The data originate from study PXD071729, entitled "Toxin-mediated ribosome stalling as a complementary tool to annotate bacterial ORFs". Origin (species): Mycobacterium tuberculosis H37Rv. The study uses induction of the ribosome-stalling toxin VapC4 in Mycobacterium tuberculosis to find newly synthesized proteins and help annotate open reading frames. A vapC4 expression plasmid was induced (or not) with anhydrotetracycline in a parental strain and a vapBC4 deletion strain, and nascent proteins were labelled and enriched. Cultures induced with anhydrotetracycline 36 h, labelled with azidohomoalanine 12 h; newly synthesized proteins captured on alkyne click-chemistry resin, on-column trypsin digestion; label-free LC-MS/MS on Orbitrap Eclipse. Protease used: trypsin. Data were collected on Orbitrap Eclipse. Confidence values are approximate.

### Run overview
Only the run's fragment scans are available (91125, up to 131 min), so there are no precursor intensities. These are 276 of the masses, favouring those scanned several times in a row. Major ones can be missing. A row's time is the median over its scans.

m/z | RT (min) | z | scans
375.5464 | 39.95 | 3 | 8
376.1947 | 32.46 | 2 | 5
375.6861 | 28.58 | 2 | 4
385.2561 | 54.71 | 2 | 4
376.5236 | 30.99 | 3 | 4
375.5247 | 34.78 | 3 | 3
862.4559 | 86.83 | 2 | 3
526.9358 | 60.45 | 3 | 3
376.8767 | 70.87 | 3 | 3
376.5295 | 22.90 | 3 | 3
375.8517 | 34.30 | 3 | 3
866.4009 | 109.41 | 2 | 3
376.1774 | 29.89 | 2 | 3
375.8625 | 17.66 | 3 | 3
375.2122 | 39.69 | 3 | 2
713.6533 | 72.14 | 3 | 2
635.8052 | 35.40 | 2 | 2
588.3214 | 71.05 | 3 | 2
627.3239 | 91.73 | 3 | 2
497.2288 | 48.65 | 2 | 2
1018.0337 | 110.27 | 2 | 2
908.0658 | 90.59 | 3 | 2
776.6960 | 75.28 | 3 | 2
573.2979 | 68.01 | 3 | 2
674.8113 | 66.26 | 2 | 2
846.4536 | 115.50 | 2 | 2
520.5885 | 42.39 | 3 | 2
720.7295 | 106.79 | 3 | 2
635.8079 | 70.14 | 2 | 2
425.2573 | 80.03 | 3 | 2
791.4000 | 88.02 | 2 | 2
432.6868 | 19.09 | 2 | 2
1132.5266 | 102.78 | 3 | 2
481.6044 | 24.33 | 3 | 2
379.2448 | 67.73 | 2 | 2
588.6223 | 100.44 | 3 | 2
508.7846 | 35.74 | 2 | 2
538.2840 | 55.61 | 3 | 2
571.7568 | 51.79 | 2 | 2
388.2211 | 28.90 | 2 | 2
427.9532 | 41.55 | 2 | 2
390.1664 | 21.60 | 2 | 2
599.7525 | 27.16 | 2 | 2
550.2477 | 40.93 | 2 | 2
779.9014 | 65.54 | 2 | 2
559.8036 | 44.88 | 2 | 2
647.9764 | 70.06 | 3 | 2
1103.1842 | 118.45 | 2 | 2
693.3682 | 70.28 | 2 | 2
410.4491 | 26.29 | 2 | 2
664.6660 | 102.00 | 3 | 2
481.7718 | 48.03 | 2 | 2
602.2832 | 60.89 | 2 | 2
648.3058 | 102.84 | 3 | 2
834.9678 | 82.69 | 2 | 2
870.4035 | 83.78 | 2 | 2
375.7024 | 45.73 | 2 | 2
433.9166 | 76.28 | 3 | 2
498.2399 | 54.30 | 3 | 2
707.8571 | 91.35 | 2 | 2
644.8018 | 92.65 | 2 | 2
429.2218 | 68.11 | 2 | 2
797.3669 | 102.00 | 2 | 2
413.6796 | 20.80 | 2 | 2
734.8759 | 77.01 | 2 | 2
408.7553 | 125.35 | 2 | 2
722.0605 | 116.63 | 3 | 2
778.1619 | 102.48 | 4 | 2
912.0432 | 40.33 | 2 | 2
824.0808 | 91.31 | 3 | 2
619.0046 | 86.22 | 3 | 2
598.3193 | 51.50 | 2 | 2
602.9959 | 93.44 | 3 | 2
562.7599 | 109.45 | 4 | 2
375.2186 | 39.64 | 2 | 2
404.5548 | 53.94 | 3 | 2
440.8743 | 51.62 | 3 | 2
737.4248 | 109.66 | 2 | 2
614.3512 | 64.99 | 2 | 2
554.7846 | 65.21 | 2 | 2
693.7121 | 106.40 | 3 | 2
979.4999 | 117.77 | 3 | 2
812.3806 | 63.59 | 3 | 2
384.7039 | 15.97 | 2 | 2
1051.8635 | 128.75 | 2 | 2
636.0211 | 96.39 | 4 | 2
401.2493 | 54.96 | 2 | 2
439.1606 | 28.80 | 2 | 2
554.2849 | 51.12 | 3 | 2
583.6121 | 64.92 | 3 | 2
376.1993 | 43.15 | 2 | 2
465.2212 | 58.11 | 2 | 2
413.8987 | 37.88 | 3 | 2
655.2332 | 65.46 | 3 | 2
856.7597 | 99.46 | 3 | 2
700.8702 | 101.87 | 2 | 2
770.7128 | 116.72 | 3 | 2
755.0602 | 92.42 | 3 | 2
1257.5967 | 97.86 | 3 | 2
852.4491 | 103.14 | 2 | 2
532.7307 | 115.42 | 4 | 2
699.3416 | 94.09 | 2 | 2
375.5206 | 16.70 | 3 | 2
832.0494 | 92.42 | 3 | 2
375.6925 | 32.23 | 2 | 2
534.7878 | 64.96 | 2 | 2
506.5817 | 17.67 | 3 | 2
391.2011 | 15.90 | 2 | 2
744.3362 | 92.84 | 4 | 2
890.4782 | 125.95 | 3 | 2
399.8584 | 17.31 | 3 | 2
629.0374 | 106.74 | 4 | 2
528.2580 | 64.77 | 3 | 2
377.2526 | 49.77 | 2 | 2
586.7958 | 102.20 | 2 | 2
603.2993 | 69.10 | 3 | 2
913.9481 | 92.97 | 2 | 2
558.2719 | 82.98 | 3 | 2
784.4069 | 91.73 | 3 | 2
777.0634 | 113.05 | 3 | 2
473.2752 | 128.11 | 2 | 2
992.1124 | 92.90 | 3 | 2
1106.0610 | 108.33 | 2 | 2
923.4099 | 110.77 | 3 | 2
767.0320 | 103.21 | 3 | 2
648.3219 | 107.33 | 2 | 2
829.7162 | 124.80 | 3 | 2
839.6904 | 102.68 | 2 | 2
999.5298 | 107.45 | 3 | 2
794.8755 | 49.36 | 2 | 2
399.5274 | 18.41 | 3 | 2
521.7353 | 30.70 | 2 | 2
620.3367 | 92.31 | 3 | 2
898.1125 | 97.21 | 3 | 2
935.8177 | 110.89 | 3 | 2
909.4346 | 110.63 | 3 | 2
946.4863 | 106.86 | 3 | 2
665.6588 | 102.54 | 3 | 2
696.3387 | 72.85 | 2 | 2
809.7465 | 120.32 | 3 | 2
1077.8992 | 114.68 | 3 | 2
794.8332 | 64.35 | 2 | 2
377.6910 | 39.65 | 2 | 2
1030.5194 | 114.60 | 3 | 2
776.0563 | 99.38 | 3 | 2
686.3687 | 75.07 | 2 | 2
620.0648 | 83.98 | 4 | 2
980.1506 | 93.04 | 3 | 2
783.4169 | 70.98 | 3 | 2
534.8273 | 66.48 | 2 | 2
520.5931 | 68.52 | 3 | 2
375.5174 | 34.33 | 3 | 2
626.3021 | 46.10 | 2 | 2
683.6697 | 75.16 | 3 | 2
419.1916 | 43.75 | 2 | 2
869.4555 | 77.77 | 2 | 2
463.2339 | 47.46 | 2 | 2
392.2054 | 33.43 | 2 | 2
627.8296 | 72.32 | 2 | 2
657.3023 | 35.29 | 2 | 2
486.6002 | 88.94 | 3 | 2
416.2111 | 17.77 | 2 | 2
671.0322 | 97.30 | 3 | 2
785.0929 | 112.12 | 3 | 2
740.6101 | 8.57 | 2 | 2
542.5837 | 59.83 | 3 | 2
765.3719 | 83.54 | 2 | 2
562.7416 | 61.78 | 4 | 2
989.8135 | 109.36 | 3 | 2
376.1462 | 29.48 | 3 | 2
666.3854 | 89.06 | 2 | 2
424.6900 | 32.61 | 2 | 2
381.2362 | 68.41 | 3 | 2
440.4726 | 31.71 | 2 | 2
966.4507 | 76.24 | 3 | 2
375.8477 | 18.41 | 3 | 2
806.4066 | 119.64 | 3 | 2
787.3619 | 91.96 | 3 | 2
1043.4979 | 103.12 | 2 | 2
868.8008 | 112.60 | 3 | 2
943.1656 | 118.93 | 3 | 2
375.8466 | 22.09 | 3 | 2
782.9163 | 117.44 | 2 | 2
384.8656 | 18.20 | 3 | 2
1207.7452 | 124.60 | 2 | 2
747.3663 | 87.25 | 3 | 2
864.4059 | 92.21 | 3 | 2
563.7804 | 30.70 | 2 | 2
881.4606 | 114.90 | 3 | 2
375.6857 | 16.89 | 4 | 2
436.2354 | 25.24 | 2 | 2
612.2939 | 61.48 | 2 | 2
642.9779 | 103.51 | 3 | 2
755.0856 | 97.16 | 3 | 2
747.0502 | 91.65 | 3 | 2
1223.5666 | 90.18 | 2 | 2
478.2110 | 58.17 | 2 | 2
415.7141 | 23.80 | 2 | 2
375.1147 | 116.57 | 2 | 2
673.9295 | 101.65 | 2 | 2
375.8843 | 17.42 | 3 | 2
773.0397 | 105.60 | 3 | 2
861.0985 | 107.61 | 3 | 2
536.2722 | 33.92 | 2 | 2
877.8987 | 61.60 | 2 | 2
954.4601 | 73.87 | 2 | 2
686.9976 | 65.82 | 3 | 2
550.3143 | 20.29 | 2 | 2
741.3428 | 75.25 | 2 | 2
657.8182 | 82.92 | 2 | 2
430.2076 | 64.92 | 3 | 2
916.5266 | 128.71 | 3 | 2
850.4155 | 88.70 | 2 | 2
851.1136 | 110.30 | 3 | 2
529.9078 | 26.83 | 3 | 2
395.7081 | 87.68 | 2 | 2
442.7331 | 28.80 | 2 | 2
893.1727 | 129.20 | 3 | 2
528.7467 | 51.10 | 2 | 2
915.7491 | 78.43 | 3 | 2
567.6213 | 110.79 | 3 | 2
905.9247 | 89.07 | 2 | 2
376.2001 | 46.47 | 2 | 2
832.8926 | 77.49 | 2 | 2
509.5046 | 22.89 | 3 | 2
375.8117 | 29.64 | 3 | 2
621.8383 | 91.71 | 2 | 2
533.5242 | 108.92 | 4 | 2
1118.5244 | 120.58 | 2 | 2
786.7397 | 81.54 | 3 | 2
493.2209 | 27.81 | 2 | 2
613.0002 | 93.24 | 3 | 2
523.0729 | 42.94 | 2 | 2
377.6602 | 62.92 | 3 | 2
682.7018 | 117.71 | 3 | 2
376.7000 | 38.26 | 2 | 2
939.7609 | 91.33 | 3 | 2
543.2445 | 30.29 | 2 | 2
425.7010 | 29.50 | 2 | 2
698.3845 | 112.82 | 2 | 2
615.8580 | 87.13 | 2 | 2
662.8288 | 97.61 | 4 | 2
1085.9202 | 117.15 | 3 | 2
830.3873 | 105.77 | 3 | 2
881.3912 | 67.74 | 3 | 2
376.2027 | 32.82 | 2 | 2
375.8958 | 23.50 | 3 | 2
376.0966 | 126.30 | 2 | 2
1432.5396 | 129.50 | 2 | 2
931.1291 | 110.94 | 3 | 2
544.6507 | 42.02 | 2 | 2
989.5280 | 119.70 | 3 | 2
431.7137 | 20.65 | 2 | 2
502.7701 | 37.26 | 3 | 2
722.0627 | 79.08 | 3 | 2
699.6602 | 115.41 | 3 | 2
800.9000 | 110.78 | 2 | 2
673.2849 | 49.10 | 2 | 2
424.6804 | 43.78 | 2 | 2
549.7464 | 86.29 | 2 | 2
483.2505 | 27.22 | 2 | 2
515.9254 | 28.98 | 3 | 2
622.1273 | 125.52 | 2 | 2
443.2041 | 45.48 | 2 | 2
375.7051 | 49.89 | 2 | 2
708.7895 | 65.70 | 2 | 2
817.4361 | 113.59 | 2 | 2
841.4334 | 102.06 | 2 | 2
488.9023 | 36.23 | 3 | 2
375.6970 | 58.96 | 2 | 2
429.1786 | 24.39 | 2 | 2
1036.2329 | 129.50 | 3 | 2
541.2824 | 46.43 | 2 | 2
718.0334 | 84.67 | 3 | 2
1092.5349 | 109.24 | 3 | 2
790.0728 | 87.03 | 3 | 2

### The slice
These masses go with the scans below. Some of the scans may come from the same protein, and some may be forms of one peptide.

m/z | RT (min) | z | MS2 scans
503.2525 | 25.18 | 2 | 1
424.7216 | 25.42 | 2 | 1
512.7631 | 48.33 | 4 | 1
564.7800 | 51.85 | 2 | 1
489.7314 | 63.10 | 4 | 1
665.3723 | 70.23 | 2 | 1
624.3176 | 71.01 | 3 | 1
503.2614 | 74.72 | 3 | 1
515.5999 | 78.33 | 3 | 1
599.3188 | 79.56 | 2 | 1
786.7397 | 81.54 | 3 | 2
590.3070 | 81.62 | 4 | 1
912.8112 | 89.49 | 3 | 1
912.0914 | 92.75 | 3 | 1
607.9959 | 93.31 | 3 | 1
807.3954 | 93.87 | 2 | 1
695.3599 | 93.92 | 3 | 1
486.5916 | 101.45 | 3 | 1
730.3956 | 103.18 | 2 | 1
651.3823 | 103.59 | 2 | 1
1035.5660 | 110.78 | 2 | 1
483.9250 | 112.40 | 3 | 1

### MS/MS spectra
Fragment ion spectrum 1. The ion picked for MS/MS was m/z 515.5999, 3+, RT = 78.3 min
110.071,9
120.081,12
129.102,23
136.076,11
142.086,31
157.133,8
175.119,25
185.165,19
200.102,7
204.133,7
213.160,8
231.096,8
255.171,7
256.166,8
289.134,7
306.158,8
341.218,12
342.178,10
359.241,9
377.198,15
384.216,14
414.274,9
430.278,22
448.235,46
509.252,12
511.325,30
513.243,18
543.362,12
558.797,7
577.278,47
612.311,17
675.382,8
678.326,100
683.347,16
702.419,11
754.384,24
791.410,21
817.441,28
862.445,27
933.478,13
Fragment matches: 175.12 is y(1) +R | 306.16 is y(2) +M | 377.20 is y(3) +A | 448.24 is y(4) +A | 577.28 is y(5) +E | 678.33 is y(6) +T | 791.41 is y(7) +I | 862.45 is y(8) +A | 933.48 is y(9) +A | 200.10 is b(3) +AGA | 513.24 is b(6) +QGQ | 612.31 is b(7) +V | 683.35 is b(8) +A | 754.38 is b(9) +A | 289.13 is y(2)-NH3 | 231.10 is internal-TE | 256.17 is internal-AAI
Call: AGAQGQVAAITEAAMR
Assignment confidence: 0.99

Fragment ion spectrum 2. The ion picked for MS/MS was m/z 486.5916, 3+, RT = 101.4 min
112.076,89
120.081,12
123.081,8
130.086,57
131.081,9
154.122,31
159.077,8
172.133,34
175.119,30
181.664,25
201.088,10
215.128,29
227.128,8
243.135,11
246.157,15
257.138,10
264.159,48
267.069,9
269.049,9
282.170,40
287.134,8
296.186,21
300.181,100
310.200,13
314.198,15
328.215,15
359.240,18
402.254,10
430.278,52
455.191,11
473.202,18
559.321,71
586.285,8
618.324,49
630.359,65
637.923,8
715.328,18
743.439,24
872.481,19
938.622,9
Fragment matches: 175.12 is y(1) +R | 246.16 is y(2) +A | 359.24 is y(3) +L | 430.28 is y(4) +A | 559.32 is y(5) +E | 630.36 is y(6) +A | 743.44 is y(7) +L | 872.48 is y(8) +E | 159.08 is b(2) +SA | 287.13 is b(3) +Q | 473.20 is b(5) +DA | 586.29 is b(6) +I | 715.33 is b(7) +E | 455.19 is b(5)-H2O | 131.08 is a(2)
Call: SAQDAIELAEALAR
Assignment confidence: 0.99

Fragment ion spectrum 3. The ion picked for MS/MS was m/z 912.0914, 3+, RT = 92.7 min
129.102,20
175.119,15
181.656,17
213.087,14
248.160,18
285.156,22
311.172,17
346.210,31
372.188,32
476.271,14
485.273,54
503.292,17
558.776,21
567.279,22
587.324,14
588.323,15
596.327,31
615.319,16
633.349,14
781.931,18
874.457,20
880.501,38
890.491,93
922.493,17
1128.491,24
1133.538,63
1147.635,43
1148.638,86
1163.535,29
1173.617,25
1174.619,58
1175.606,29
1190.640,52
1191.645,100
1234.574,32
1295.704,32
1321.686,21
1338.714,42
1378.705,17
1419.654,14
Fragment matches: 175.12 is y(1) +R | 1133.54 is y(11) | 567.28 is y(11)++ | 1128.49 is b(9)
Call: TSYNDRDYLPDFIPANQGYAAADR picked at isotope +1
Assignment confidence: 0.35

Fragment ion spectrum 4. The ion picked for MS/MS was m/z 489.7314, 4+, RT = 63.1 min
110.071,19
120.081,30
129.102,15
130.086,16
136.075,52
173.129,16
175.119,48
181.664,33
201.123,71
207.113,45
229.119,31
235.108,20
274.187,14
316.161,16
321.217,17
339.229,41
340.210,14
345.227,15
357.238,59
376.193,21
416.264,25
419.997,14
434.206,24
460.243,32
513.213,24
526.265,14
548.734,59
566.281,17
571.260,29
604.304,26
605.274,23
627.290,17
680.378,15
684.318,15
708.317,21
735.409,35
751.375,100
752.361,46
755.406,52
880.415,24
Fragment matches: 175.12 is y(1) +R | 434.21 is y(4) +SGD | 571.26 is y(5) +H | 708.32 is y(6) +H | 513.21 is y(9)++ +ADM | 548.73 is y(10)++ +A | 605.27 is y(11)++ +L | 684.32 is y(13)++ +SA | 235.11 is b(2) +AY | 207.11 is a(2) | 110.07 is imm H | 136.08 is imm Y
Call: AYVTGPSALAADMHHSGDR
Assignment confidence: 0.99
Another precursor seems to contribute: VEFDLSGGR [z=2] - 229.12 is b(2) | 376.19 is y(4) | 604.30 is y(6) | 751.38 is y(7) | 880.42 is y(8)

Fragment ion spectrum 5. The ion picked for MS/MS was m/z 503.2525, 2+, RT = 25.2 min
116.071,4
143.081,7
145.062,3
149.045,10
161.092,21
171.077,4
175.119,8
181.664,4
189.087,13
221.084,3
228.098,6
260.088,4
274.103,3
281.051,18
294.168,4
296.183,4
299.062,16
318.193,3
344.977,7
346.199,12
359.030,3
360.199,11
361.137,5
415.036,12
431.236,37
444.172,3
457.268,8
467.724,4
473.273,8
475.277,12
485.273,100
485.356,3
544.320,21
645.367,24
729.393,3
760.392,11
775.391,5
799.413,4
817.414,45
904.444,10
Fragment matches: 175.12 is y(1) +R | 360.20 is y(3) +AN | 431.24 is y(4) +A | 544.32 is y(5) +I | 645.37 is y(6) +T | 760.39 is y(7) +D | 817.41 is y(8) +G | 904.44 is y(9) +S | 189.09 is b(2) +TS | 361.14 is b(4) +GD | 799.41 is y(8)-H2O | 171.08 is b(2)-H2O | 228.10 is b(3)-H2O | 444.17 is b(5)-H2O | 161.09 is a(2) | 143.08 is internal-AA | 145.06 is internal-SG | 260.09 is internal-SGD | 274.10 is internal-GDT
Call: TSGDTIAANR
Assignment confidence: 0.99

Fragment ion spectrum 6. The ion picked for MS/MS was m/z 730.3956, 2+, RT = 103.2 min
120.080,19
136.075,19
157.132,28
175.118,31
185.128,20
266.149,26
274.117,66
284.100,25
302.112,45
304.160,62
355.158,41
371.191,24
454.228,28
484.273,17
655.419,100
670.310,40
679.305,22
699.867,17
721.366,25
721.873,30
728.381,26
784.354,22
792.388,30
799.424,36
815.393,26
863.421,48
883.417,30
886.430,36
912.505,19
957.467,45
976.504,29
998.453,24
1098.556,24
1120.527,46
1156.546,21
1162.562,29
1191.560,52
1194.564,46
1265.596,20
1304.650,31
Fragment matches: no ion series assigned
Call: unidentified

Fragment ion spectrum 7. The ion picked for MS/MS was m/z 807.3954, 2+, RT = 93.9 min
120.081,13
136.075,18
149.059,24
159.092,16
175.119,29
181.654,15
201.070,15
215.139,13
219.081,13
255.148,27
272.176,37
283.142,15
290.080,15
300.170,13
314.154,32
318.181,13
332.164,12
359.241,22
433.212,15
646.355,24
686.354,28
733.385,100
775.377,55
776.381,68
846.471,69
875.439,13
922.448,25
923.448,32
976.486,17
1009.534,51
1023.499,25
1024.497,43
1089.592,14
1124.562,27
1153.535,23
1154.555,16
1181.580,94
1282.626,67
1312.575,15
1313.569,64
Fragment matches: 175.12 is y(1) +R | 359.24 is y(3) +AL | 646.36 is y(6) +ATD | 733.39 is y(7) +S | 846.47 is y(8) +L | 1009.53 is y(9) +Y | 1124.56 is y(10) +D | 1181.58 is y(11) +G | 1282.63 is y(12) +T | 219.08 is b(2) +MS | 332.16 is b(3) +L | 433.21 is b(4) +T | 201.07 is b(2)-H2O | 314.15 is b(3)-H2O | 215.14 is internal-LT | 136.08 is imm Y
Call: MSLTGDYLSATDALR
Assignment confidence: 0.99
Another precursor seems to contribute: WLC(cam)ETFPTC(cam)LER [z=2] - 300.17 is b(2) | 775.38 is y(6) | 922.45 is y(7) | 1023.50 is y(8) | 1312.58 is y(10)

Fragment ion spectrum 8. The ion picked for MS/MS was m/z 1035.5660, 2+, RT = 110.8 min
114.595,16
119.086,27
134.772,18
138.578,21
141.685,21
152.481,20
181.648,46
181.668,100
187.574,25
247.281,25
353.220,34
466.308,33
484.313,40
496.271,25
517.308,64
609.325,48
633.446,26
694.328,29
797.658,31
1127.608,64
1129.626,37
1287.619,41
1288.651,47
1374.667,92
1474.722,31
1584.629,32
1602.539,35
Fragment matches: 517.31 is y(5) | 1127.61 is y(11) | 1374.67 is y(13) +SC(cam) | 484.31 is b(5)
Call: LTLGVLVSC(cam)PLDVADGTALR
Assignment confidence: 0.90

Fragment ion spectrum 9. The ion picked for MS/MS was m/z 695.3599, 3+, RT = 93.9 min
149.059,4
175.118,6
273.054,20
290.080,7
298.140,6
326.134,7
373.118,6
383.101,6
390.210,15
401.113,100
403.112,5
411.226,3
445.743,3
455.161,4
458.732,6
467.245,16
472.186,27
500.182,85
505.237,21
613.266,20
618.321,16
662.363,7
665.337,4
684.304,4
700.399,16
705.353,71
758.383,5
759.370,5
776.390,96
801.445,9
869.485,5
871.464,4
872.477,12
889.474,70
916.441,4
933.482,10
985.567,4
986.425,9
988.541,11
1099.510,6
Fragment matches: 175.12 is y(1) +R | 700.40 is y(6) | 801.45 is y(7) +T | 872.48 is y(8) +A | 985.57 is y(9) +L | 986.43 is b(10) | 1099.51 is b(11) +I
Call: IGVAC(cam)SDPDAILATPVETVR
Assignment confidence: 0.90

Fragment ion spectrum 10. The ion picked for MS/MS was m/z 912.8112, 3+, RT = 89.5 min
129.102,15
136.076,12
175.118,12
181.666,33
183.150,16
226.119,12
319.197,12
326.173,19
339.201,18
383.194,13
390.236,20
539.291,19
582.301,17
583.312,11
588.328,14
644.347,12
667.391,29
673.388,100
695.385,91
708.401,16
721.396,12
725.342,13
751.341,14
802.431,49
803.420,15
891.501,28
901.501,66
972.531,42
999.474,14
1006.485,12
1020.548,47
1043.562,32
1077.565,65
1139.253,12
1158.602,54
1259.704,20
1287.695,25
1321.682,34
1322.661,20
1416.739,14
Fragment matches: 319.20 is y(3) +ATK | 390.24 is y(4) +A | 673.39 is y(7) +PSV | 802.43 is y(8) +E | 901.50 is y(9) +V | 972.53 is y(10) +A | 1158.60 is y(12) +DA | 582.30 is b(5) | 695.39 is b(6) +L | 891.50 is b(8) +PV | 1020.55 is b(9) +E | 1077.57 is b(10) +G | 539.29 is b(10)++ | 1287.70 is b(12) +PI | 129.10 is y(1)-H2O | 667.39 is a(6) | 1259.70 is a(12) | 226.12 is internal-PQ | 326.17 is internal-PVE | 339.20 is internal-PQL | 383.19 is internal-PVEG | 136.08 is imm Y
Call: AREPQLPVEGPIQYDAAVEPSVAATK
Assignment confidence: 0.99

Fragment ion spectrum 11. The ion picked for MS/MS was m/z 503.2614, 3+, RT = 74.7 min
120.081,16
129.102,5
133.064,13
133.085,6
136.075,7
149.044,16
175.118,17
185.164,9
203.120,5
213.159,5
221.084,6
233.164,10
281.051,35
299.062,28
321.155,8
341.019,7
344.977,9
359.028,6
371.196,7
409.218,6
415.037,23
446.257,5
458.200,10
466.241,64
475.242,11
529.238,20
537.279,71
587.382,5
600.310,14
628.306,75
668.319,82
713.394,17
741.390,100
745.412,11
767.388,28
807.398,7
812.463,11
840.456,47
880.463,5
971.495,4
Fragment matches: 175.12 is y(1) +R | 409.22 is y(3) +AY | 466.24 is y(4) +G | 537.28 is y(5) +A | 668.32 is y(6) +M | 767.39 is y(7) +V | 880.46 is y(8) +L | 458.20 is b(4) | 529.24 is b(5) +A | 628.31 is b(6) +V | 741.39 is b(7) +L | 371.20 is b(7)++ | 840.46 is b(8) +V | 971.50 is b(9) +M | 321.16 is y(2)-NH3 | 600.31 is a(6) | 713.39 is a(7) | 812.46 is a(8) | 185.16 is internal-VL-CO | 213.16 is internal-VL | 136.08 is imm Y
Call: ARDDAVLVMAGAYR
Assignment confidence: 0.99

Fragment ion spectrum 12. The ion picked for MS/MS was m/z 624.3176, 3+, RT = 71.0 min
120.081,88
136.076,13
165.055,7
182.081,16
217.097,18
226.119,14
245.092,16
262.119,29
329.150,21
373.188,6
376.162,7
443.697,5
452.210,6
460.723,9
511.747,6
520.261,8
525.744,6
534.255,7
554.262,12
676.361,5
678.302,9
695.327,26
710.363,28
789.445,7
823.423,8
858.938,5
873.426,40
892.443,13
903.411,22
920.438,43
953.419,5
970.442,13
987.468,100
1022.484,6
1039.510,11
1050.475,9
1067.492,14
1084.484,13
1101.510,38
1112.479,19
Fragment matches: 858.94 is y(14)++ | 136.08 is imm Y
Call: GPSLYNHVDSLEDLRR
Assignment confidence: 0.60

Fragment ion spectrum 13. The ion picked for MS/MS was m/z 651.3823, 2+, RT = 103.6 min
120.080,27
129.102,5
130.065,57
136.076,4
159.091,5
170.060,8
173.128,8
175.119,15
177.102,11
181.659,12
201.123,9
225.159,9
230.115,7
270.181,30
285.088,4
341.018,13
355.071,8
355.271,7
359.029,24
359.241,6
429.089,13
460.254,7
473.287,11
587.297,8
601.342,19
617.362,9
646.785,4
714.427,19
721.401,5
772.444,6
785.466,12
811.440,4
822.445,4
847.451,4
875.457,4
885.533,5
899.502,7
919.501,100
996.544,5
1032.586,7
Fragment matches: 175.12 is y(1) +R | 721.40 is y(6) | 822.45 is y(7) +T | 919.50 is y(8) +P | 460.25 is y(8)++ | 1032.59 is y(9) +L | 270.18 is b(3) +VGL | 129.10 is a(2) | 159.09 is imm W
Call: VGLLPTW(kyn)GLSVR
Assignment confidence: 0.35

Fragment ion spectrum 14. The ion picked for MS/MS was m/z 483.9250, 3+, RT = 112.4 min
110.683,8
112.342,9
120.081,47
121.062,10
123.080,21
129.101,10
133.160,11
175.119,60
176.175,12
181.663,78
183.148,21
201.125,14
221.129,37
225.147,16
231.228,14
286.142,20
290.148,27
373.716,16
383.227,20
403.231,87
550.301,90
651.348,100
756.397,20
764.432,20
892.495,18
Fragment matches: 175.12 is y(1) +R | 290.15 is y(2) +D | 403.23 is y(3) +L | 550.30 is y(4) +F | 651.35 is y(5) +T | 764.43 is y(6) +L | 892.50 is y(8) +GA | 373.72 is y(6)-H2O++ | 201.13 is internal-SI | 286.14 is internal-VEG | 120.08 is imm F
Call: ESIVEGALTFLDR
Assignment confidence: 0.99

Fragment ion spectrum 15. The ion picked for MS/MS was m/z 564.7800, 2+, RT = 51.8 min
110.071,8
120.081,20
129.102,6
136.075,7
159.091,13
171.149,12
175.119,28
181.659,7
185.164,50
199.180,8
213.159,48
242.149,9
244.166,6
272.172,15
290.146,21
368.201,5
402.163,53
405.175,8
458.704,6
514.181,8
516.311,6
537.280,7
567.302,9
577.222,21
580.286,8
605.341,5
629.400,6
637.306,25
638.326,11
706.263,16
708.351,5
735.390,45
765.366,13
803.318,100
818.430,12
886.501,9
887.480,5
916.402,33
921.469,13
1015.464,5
Fragment matches: 175.12 is y(1) +R | 290.15 is y(2) +D | 405.18 is y(3) +D | 577.22 is y(5) +GD | 706.26 is y(6) +E | 803.32 is y(7) +P | 402.16 is y(7)++ | 916.40 is y(8) +L | 458.70 is y(8)++ | 1015.46 is y(9) +V | 213.16 is b(2) +IV | 185.16 is a(2) | 514.18 is internal-PEGDD
Call: IVLPEGDDDR
Assignment confidence: 0.99

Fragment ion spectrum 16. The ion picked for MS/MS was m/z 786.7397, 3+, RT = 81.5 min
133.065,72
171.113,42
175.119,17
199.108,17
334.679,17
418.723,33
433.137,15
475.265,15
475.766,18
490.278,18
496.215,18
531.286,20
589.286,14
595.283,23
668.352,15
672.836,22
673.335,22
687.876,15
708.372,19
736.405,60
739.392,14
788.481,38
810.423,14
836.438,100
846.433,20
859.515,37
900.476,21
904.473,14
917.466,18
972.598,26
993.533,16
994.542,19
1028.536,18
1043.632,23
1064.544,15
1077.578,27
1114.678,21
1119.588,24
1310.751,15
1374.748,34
Fragment matches: 175.12 is y(1) +R | 531.29 is y(5) | 668.35 is y(6) +H | 334.68 is y(6)++ | 739.39 is y(7) +A | 836.44 is y(8) +P | 418.72 is y(8)++ | 475.27 is y(9)++ +L | 1064.54 is y(10) +D | 496.22 is b(5) | 595.28 is b(6) +V | 708.37 is b(7) +I | 993.53 is b(10) +TLA | 810.42 is b(16)++ | 904.47 is b(9)-H2O | 475.77 is y(9)++ isotope | 994.54 is b(10) isotope
Call: DVSGHVITLATAEDLPAHGEAVR
Assignment confidence: 0.99
Another precursor seems to contribute: ANTTAAALAGLKPAFR [z=2] - 490.28 is y(4) | 788.48 is y(7) | 859.52 is y(8) | 972.60 is y(9) | 1043.63 is y(10) | 1114.68 is y(11)

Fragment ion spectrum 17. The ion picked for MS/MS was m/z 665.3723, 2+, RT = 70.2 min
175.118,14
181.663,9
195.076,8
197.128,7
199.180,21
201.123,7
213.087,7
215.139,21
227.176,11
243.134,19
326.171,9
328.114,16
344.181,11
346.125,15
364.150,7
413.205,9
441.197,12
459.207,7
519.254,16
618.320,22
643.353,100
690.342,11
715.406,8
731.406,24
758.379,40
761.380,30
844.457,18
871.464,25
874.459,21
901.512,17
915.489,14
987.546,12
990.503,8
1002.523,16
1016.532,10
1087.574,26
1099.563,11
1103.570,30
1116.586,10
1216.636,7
Fragment matches: 175.12 is y(1) +R | 715.41 is y(6) | 844.46 is y(7) +E | 915.49 is y(8) +A | 1002.52 is y(9) +S | 1103.57 is y(10) +T | 1216.64 is y(11) +L | 227.18 is b(2) +LL | 199.18 is a(2)
Call: LLTSAEQDAIIR
Assignment confidence: 0.99
Another precursor seems to contribute: LEADGLLVSEQR [z=2] - 243.13 is b(2) | 519.25 is y(4) | 618.32 is y(5) | 731.41 is y(6) | 901.51 is y(8) | 1016.53 is y(9) | 1087.57 is y(10)

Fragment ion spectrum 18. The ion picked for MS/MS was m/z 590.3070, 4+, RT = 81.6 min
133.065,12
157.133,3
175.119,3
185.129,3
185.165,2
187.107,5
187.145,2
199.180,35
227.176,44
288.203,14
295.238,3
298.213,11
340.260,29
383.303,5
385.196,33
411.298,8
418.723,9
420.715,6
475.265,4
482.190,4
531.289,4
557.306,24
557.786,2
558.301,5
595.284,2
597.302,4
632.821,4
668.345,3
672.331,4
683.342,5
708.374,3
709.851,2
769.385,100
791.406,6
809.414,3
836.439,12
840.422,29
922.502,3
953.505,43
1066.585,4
Same neutral mass as scan 16, at another charge and at about the same time. The peaks in common include scan 16's b(6), b(7), y(1), y(5), y(6), y(8), y(8)++ and y(9)++.
Fragment matches: 175.12 is y(1) +R | 531.29 is y(5) | 668.35 is y(6) +H | 836.44 is y(8) +PA | 418.72 is y(8)++ | 475.27 is y(9)++ +L | 597.30 is y(11)++ +ED | 632.82 is y(12)++ +A | 683.34 is y(13)++ +T | 595.28 is b(6) | 708.37 is b(7) +I | 809.41 is b(8) +T | 922.50 is b(9) +L | 709.85 is y(14)-H2O++ | 791.41 is b(8)-H2O | 187.11 is a(2)
Call: DVSGHVITLATAEDLPAHGEAVR
Assignment confidence: 0.90
Another precursor seems to contribute: ILLAPDGPDLR [z=2] - 227.18 is b(2) | 288.20 is y(2) | 340.26 is b(3) | 411.30 is b(4) | 557.31 is y(5) | 672.33 is y(6) | 769.39 is y(7) | 840.42 is y(8) | 953.51 is y(9) | 1066.59 is y(10)

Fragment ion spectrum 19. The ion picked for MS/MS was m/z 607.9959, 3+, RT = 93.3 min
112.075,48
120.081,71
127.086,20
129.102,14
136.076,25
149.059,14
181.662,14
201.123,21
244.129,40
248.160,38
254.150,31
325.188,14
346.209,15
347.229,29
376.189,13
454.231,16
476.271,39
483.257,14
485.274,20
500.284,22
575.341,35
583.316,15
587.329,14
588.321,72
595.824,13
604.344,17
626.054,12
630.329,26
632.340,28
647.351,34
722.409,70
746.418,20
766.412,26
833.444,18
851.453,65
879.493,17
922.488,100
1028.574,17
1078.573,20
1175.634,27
Fragment matches: 1028.57 is y(10) | 583.32 is y(11)++ +H | 746.42 is y(15)++
Call: DDVAAAIHGVGLDVAIER picked at isotope +1
Assignment confidence: 0.55
Other contenders: AYRELESAAIVETRGR picked at isotope +1 (0.15)
Another sequence also explains some of the peaks.

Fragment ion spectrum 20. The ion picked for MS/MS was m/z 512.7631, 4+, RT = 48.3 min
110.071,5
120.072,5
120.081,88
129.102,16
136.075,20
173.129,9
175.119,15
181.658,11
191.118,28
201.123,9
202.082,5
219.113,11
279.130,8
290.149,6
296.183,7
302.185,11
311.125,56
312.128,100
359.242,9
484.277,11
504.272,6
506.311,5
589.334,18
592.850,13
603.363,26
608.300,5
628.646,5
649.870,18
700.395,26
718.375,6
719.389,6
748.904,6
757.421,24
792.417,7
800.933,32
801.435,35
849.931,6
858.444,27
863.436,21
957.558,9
Fragment matches: 175.12 is y(1) +R | 359.24 is y(3) +IA | 506.31 is y(4) +F | 603.36 is y(5) +P | 302.19 is y(5)++ | 957.56 is y(8) +PEK | 592.85 is y(10)++ +AR | 649.87 is y(11)++ +N | 700.40 is y(12)++ +T | 757.42 is y(13)++ +N | 800.93 is y(14)++ +S | 858.44 is y(15)++ +D | 219.11 is b(2) +FA | 748.90 is y(13)-NH3++ | 792.42 is y(14)-NH3++ | 849.93 is y(15)-NH3++ | 191.12 is a(2) | 202.08 is internal-SN | 120.08 is imm F | 801.44 is y(14)++ isotope
Call: FANDSNTNARPEKPFIAR
Assignment confidence: 0.99

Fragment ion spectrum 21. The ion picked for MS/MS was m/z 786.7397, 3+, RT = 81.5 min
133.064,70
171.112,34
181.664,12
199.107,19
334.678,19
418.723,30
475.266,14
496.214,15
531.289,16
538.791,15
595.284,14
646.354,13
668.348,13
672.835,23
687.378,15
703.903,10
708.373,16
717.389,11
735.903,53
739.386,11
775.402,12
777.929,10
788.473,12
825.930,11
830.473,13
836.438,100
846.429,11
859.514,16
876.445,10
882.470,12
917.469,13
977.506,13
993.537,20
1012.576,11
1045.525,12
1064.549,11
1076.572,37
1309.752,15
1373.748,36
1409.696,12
The same precursor as scan 16 and at about the same time. Recurring here: scan 16's y(5), y(6), y(6)++, y(7), y(8), y(8)++, y(9)++ and y(10).
Fragment matches: 531.29 is y(5) | 668.35 is y(6) +H | 334.68 is y(6)++ | 739.39 is y(7) +A | 836.44 is y(8) +P | 418.72 is y(8)++ | 475.27 is y(9)++ +L | 1064.55 is y(10) +D | 775.40 is y(15)++ | 825.93 is y(16)++ +T | 882.47 is y(17)++ +I | 496.21 is b(5) | 595.28 is b(6) +V | 708.37 is b(7) +I | 993.54 is b(10) +TLA | 1409.70 is b(14) | 1076.57 is b(11)-H2O | 538.79 is b(11)-H2O++ | 171.11 is internal-AV
Call: DVSGHVITLATAEDLPAHGEAVR
Assignment confidence: 0.99
Another precursor seems to contribute: TPPTVVM(ox)LAGLQGSGK [z=2] - 199.11 is b(2) | 646.35 is y(7) | 717.39 is y(8) | 830.47 is y(9) | 977.51 is y(10) | 1373.75 is y(14)

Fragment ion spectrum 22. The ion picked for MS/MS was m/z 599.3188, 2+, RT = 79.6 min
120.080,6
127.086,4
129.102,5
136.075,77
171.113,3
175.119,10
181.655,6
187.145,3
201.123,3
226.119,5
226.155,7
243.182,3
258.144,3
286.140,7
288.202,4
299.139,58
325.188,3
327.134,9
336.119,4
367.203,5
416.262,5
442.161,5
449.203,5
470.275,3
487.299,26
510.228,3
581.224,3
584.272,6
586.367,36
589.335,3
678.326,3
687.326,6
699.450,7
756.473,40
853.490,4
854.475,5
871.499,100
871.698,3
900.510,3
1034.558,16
Fragment matches: 175.12 is y(1) +R | 288.20 is y(2) +L | 416.26 is y(3) +Q | 487.30 is y(4) +A | 586.37 is y(5) +V | 699.45 is y(6) +L | 756.47 is y(7) +G | 871.50 is y(8) +D | 1034.56 is y(9) +Y | 327.13 is b(2) +YY | 442.16 is b(3) +D | 470.28 is y(4)-NH3 | 853.49 is y(8)-H2O | 854.48 is y(8)-NH3 | 299.14 is a(2) | 171.11 is internal-GL | 286.14 is internal-DGL | 336.12 is internal-YDG | 449.20 is internal-YDGL | 136.08 is imm Y
Call: YYDGLVAQLR
Assignment confidence: 0.99

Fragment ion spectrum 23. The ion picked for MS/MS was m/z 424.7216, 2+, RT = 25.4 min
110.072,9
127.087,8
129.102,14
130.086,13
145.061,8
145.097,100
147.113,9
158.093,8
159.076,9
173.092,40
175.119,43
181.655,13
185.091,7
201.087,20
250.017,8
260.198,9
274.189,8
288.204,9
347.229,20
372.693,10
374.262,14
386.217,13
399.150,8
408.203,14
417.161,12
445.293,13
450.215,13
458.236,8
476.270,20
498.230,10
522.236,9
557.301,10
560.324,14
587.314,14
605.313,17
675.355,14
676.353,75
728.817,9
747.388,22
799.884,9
Fragment matches: 147.11 is y(1) +K | 260.20 is y(2) +L | 347.23 is y(3) +S | 476.27 is y(4) +E | 605.31 is y(5) +E | 676.35 is y(6) +A | 747.39 is y(7) +A | 173.09 is b(2) +TA | 129.10 is y(1)-H2O | 130.09 is y(1)-NH3 | 145.10 is a(2) | 201.09 is internal-AE | 417.16 is internal-AEES
Call: TAAEESLK
Assignment confidence: 0.99

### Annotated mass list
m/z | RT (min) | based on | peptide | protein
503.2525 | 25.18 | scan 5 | TSGDTIAANR | echA16
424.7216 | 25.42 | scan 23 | TAAEESLK | mmpL4
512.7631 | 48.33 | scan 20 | FANDSNTNARPEKPFIAR | mmpL4
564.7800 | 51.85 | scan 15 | IVLPEGDDDR | pta
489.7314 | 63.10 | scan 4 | AYVTGPSALAADMHHSGDR | mmpL4
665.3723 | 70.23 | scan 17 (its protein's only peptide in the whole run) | LLTSAEQDAIIR | DNA 3'-5' helicase (O53348) (rests on one peptide)
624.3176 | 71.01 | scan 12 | GPSLYNHVDSLEDLRR (uncertain) | Rv0681, if the peptide is right
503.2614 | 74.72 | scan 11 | ARDDAVLVMAGAYR | Rv0681
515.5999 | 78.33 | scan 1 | AGAQGQVAAITEAAMR | serB2
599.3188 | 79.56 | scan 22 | YYDGLVAQLR | mmpL4
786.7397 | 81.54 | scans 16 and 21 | DVSGHVITLATAEDLPAHGEAVR | hisD
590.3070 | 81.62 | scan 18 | DVSGHVITLATAEDLPAHGEAVR | hisD
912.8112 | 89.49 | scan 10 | AREPQLPVEGPIQYDAAVEPSVAATK | pta
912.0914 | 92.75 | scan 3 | TSYNDRDYLPDFIPANQGYAAADR picked at isotope +1 (only a guess) | mmpL4, if the peptide is right
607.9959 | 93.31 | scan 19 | DDVAAAIHGVGLDVAIER picked at isotope +1 (uncertain) | serB2, if the peptide is right
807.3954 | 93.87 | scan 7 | MSLTGDYLSATDALR | echA16
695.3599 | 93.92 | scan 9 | IGVAC(cam)SDPDAILATPVETVR | Rv2554c
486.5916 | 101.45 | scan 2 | SAQDAIELAEALAR | Rv2554c
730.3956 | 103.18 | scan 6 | no label | -
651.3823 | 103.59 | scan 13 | VGLLPTW(kyn)GLSVR (only a guess) | echA16, if the peptide is right
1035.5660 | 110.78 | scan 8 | LTLGVLVSC(cam)PLDVADGTALR | serB2
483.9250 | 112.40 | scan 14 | ESIVEGALTFLDR | Rv0681

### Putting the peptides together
- Scans 1 and 8: 2 peptides of Phosphoserine phosphatase SerB2 (serB2, O53289). These scans cover residues 46-65 and 203-218 of its 409 residues. Scan 19 may belong here too.
- Scans 2 and 9: 2 peptides of Putative pre-16S rRNA nuclease (Rv2554c, P9WGV7). These scans cover residues 34-53 and 91-104 of its 170 residues.
- Scans 4, 20, 22 and 23: 4 peptides of Siderophore exporter MmpL4 (mmpL4, P9WJV3). These scans cover residues 5-22, 104-113, 180-198 and 735-742 of its 967 residues. Scan 3 may belong here too.
- Scans 5 and 7: 2 peptides of Probable enoyl-CoA hydratase EchA16 (Enoyl hydrase) (Unsaturated acyl-CoA hydratase) (Crotonase) (echA16, I6YEH6). These scans cover residues 151-165 and 228-237 of its 249 residues. Scan 13 may belong here too.
- Scans 10 and 15: 2 peptides of Phosphate acetyltransferase (pta, P9WHP1). These scans cover residues 381-390 and 589-614 of its 690 residues.
- Scans 11 and 14: 2 peptides of Uncharacterized HTH-type transcriptional regulator Rv0681 (Rv0681, O53789). These scans cover residues 32-44 and 100-113 of its 218 residues. Scan 12 may belong here too.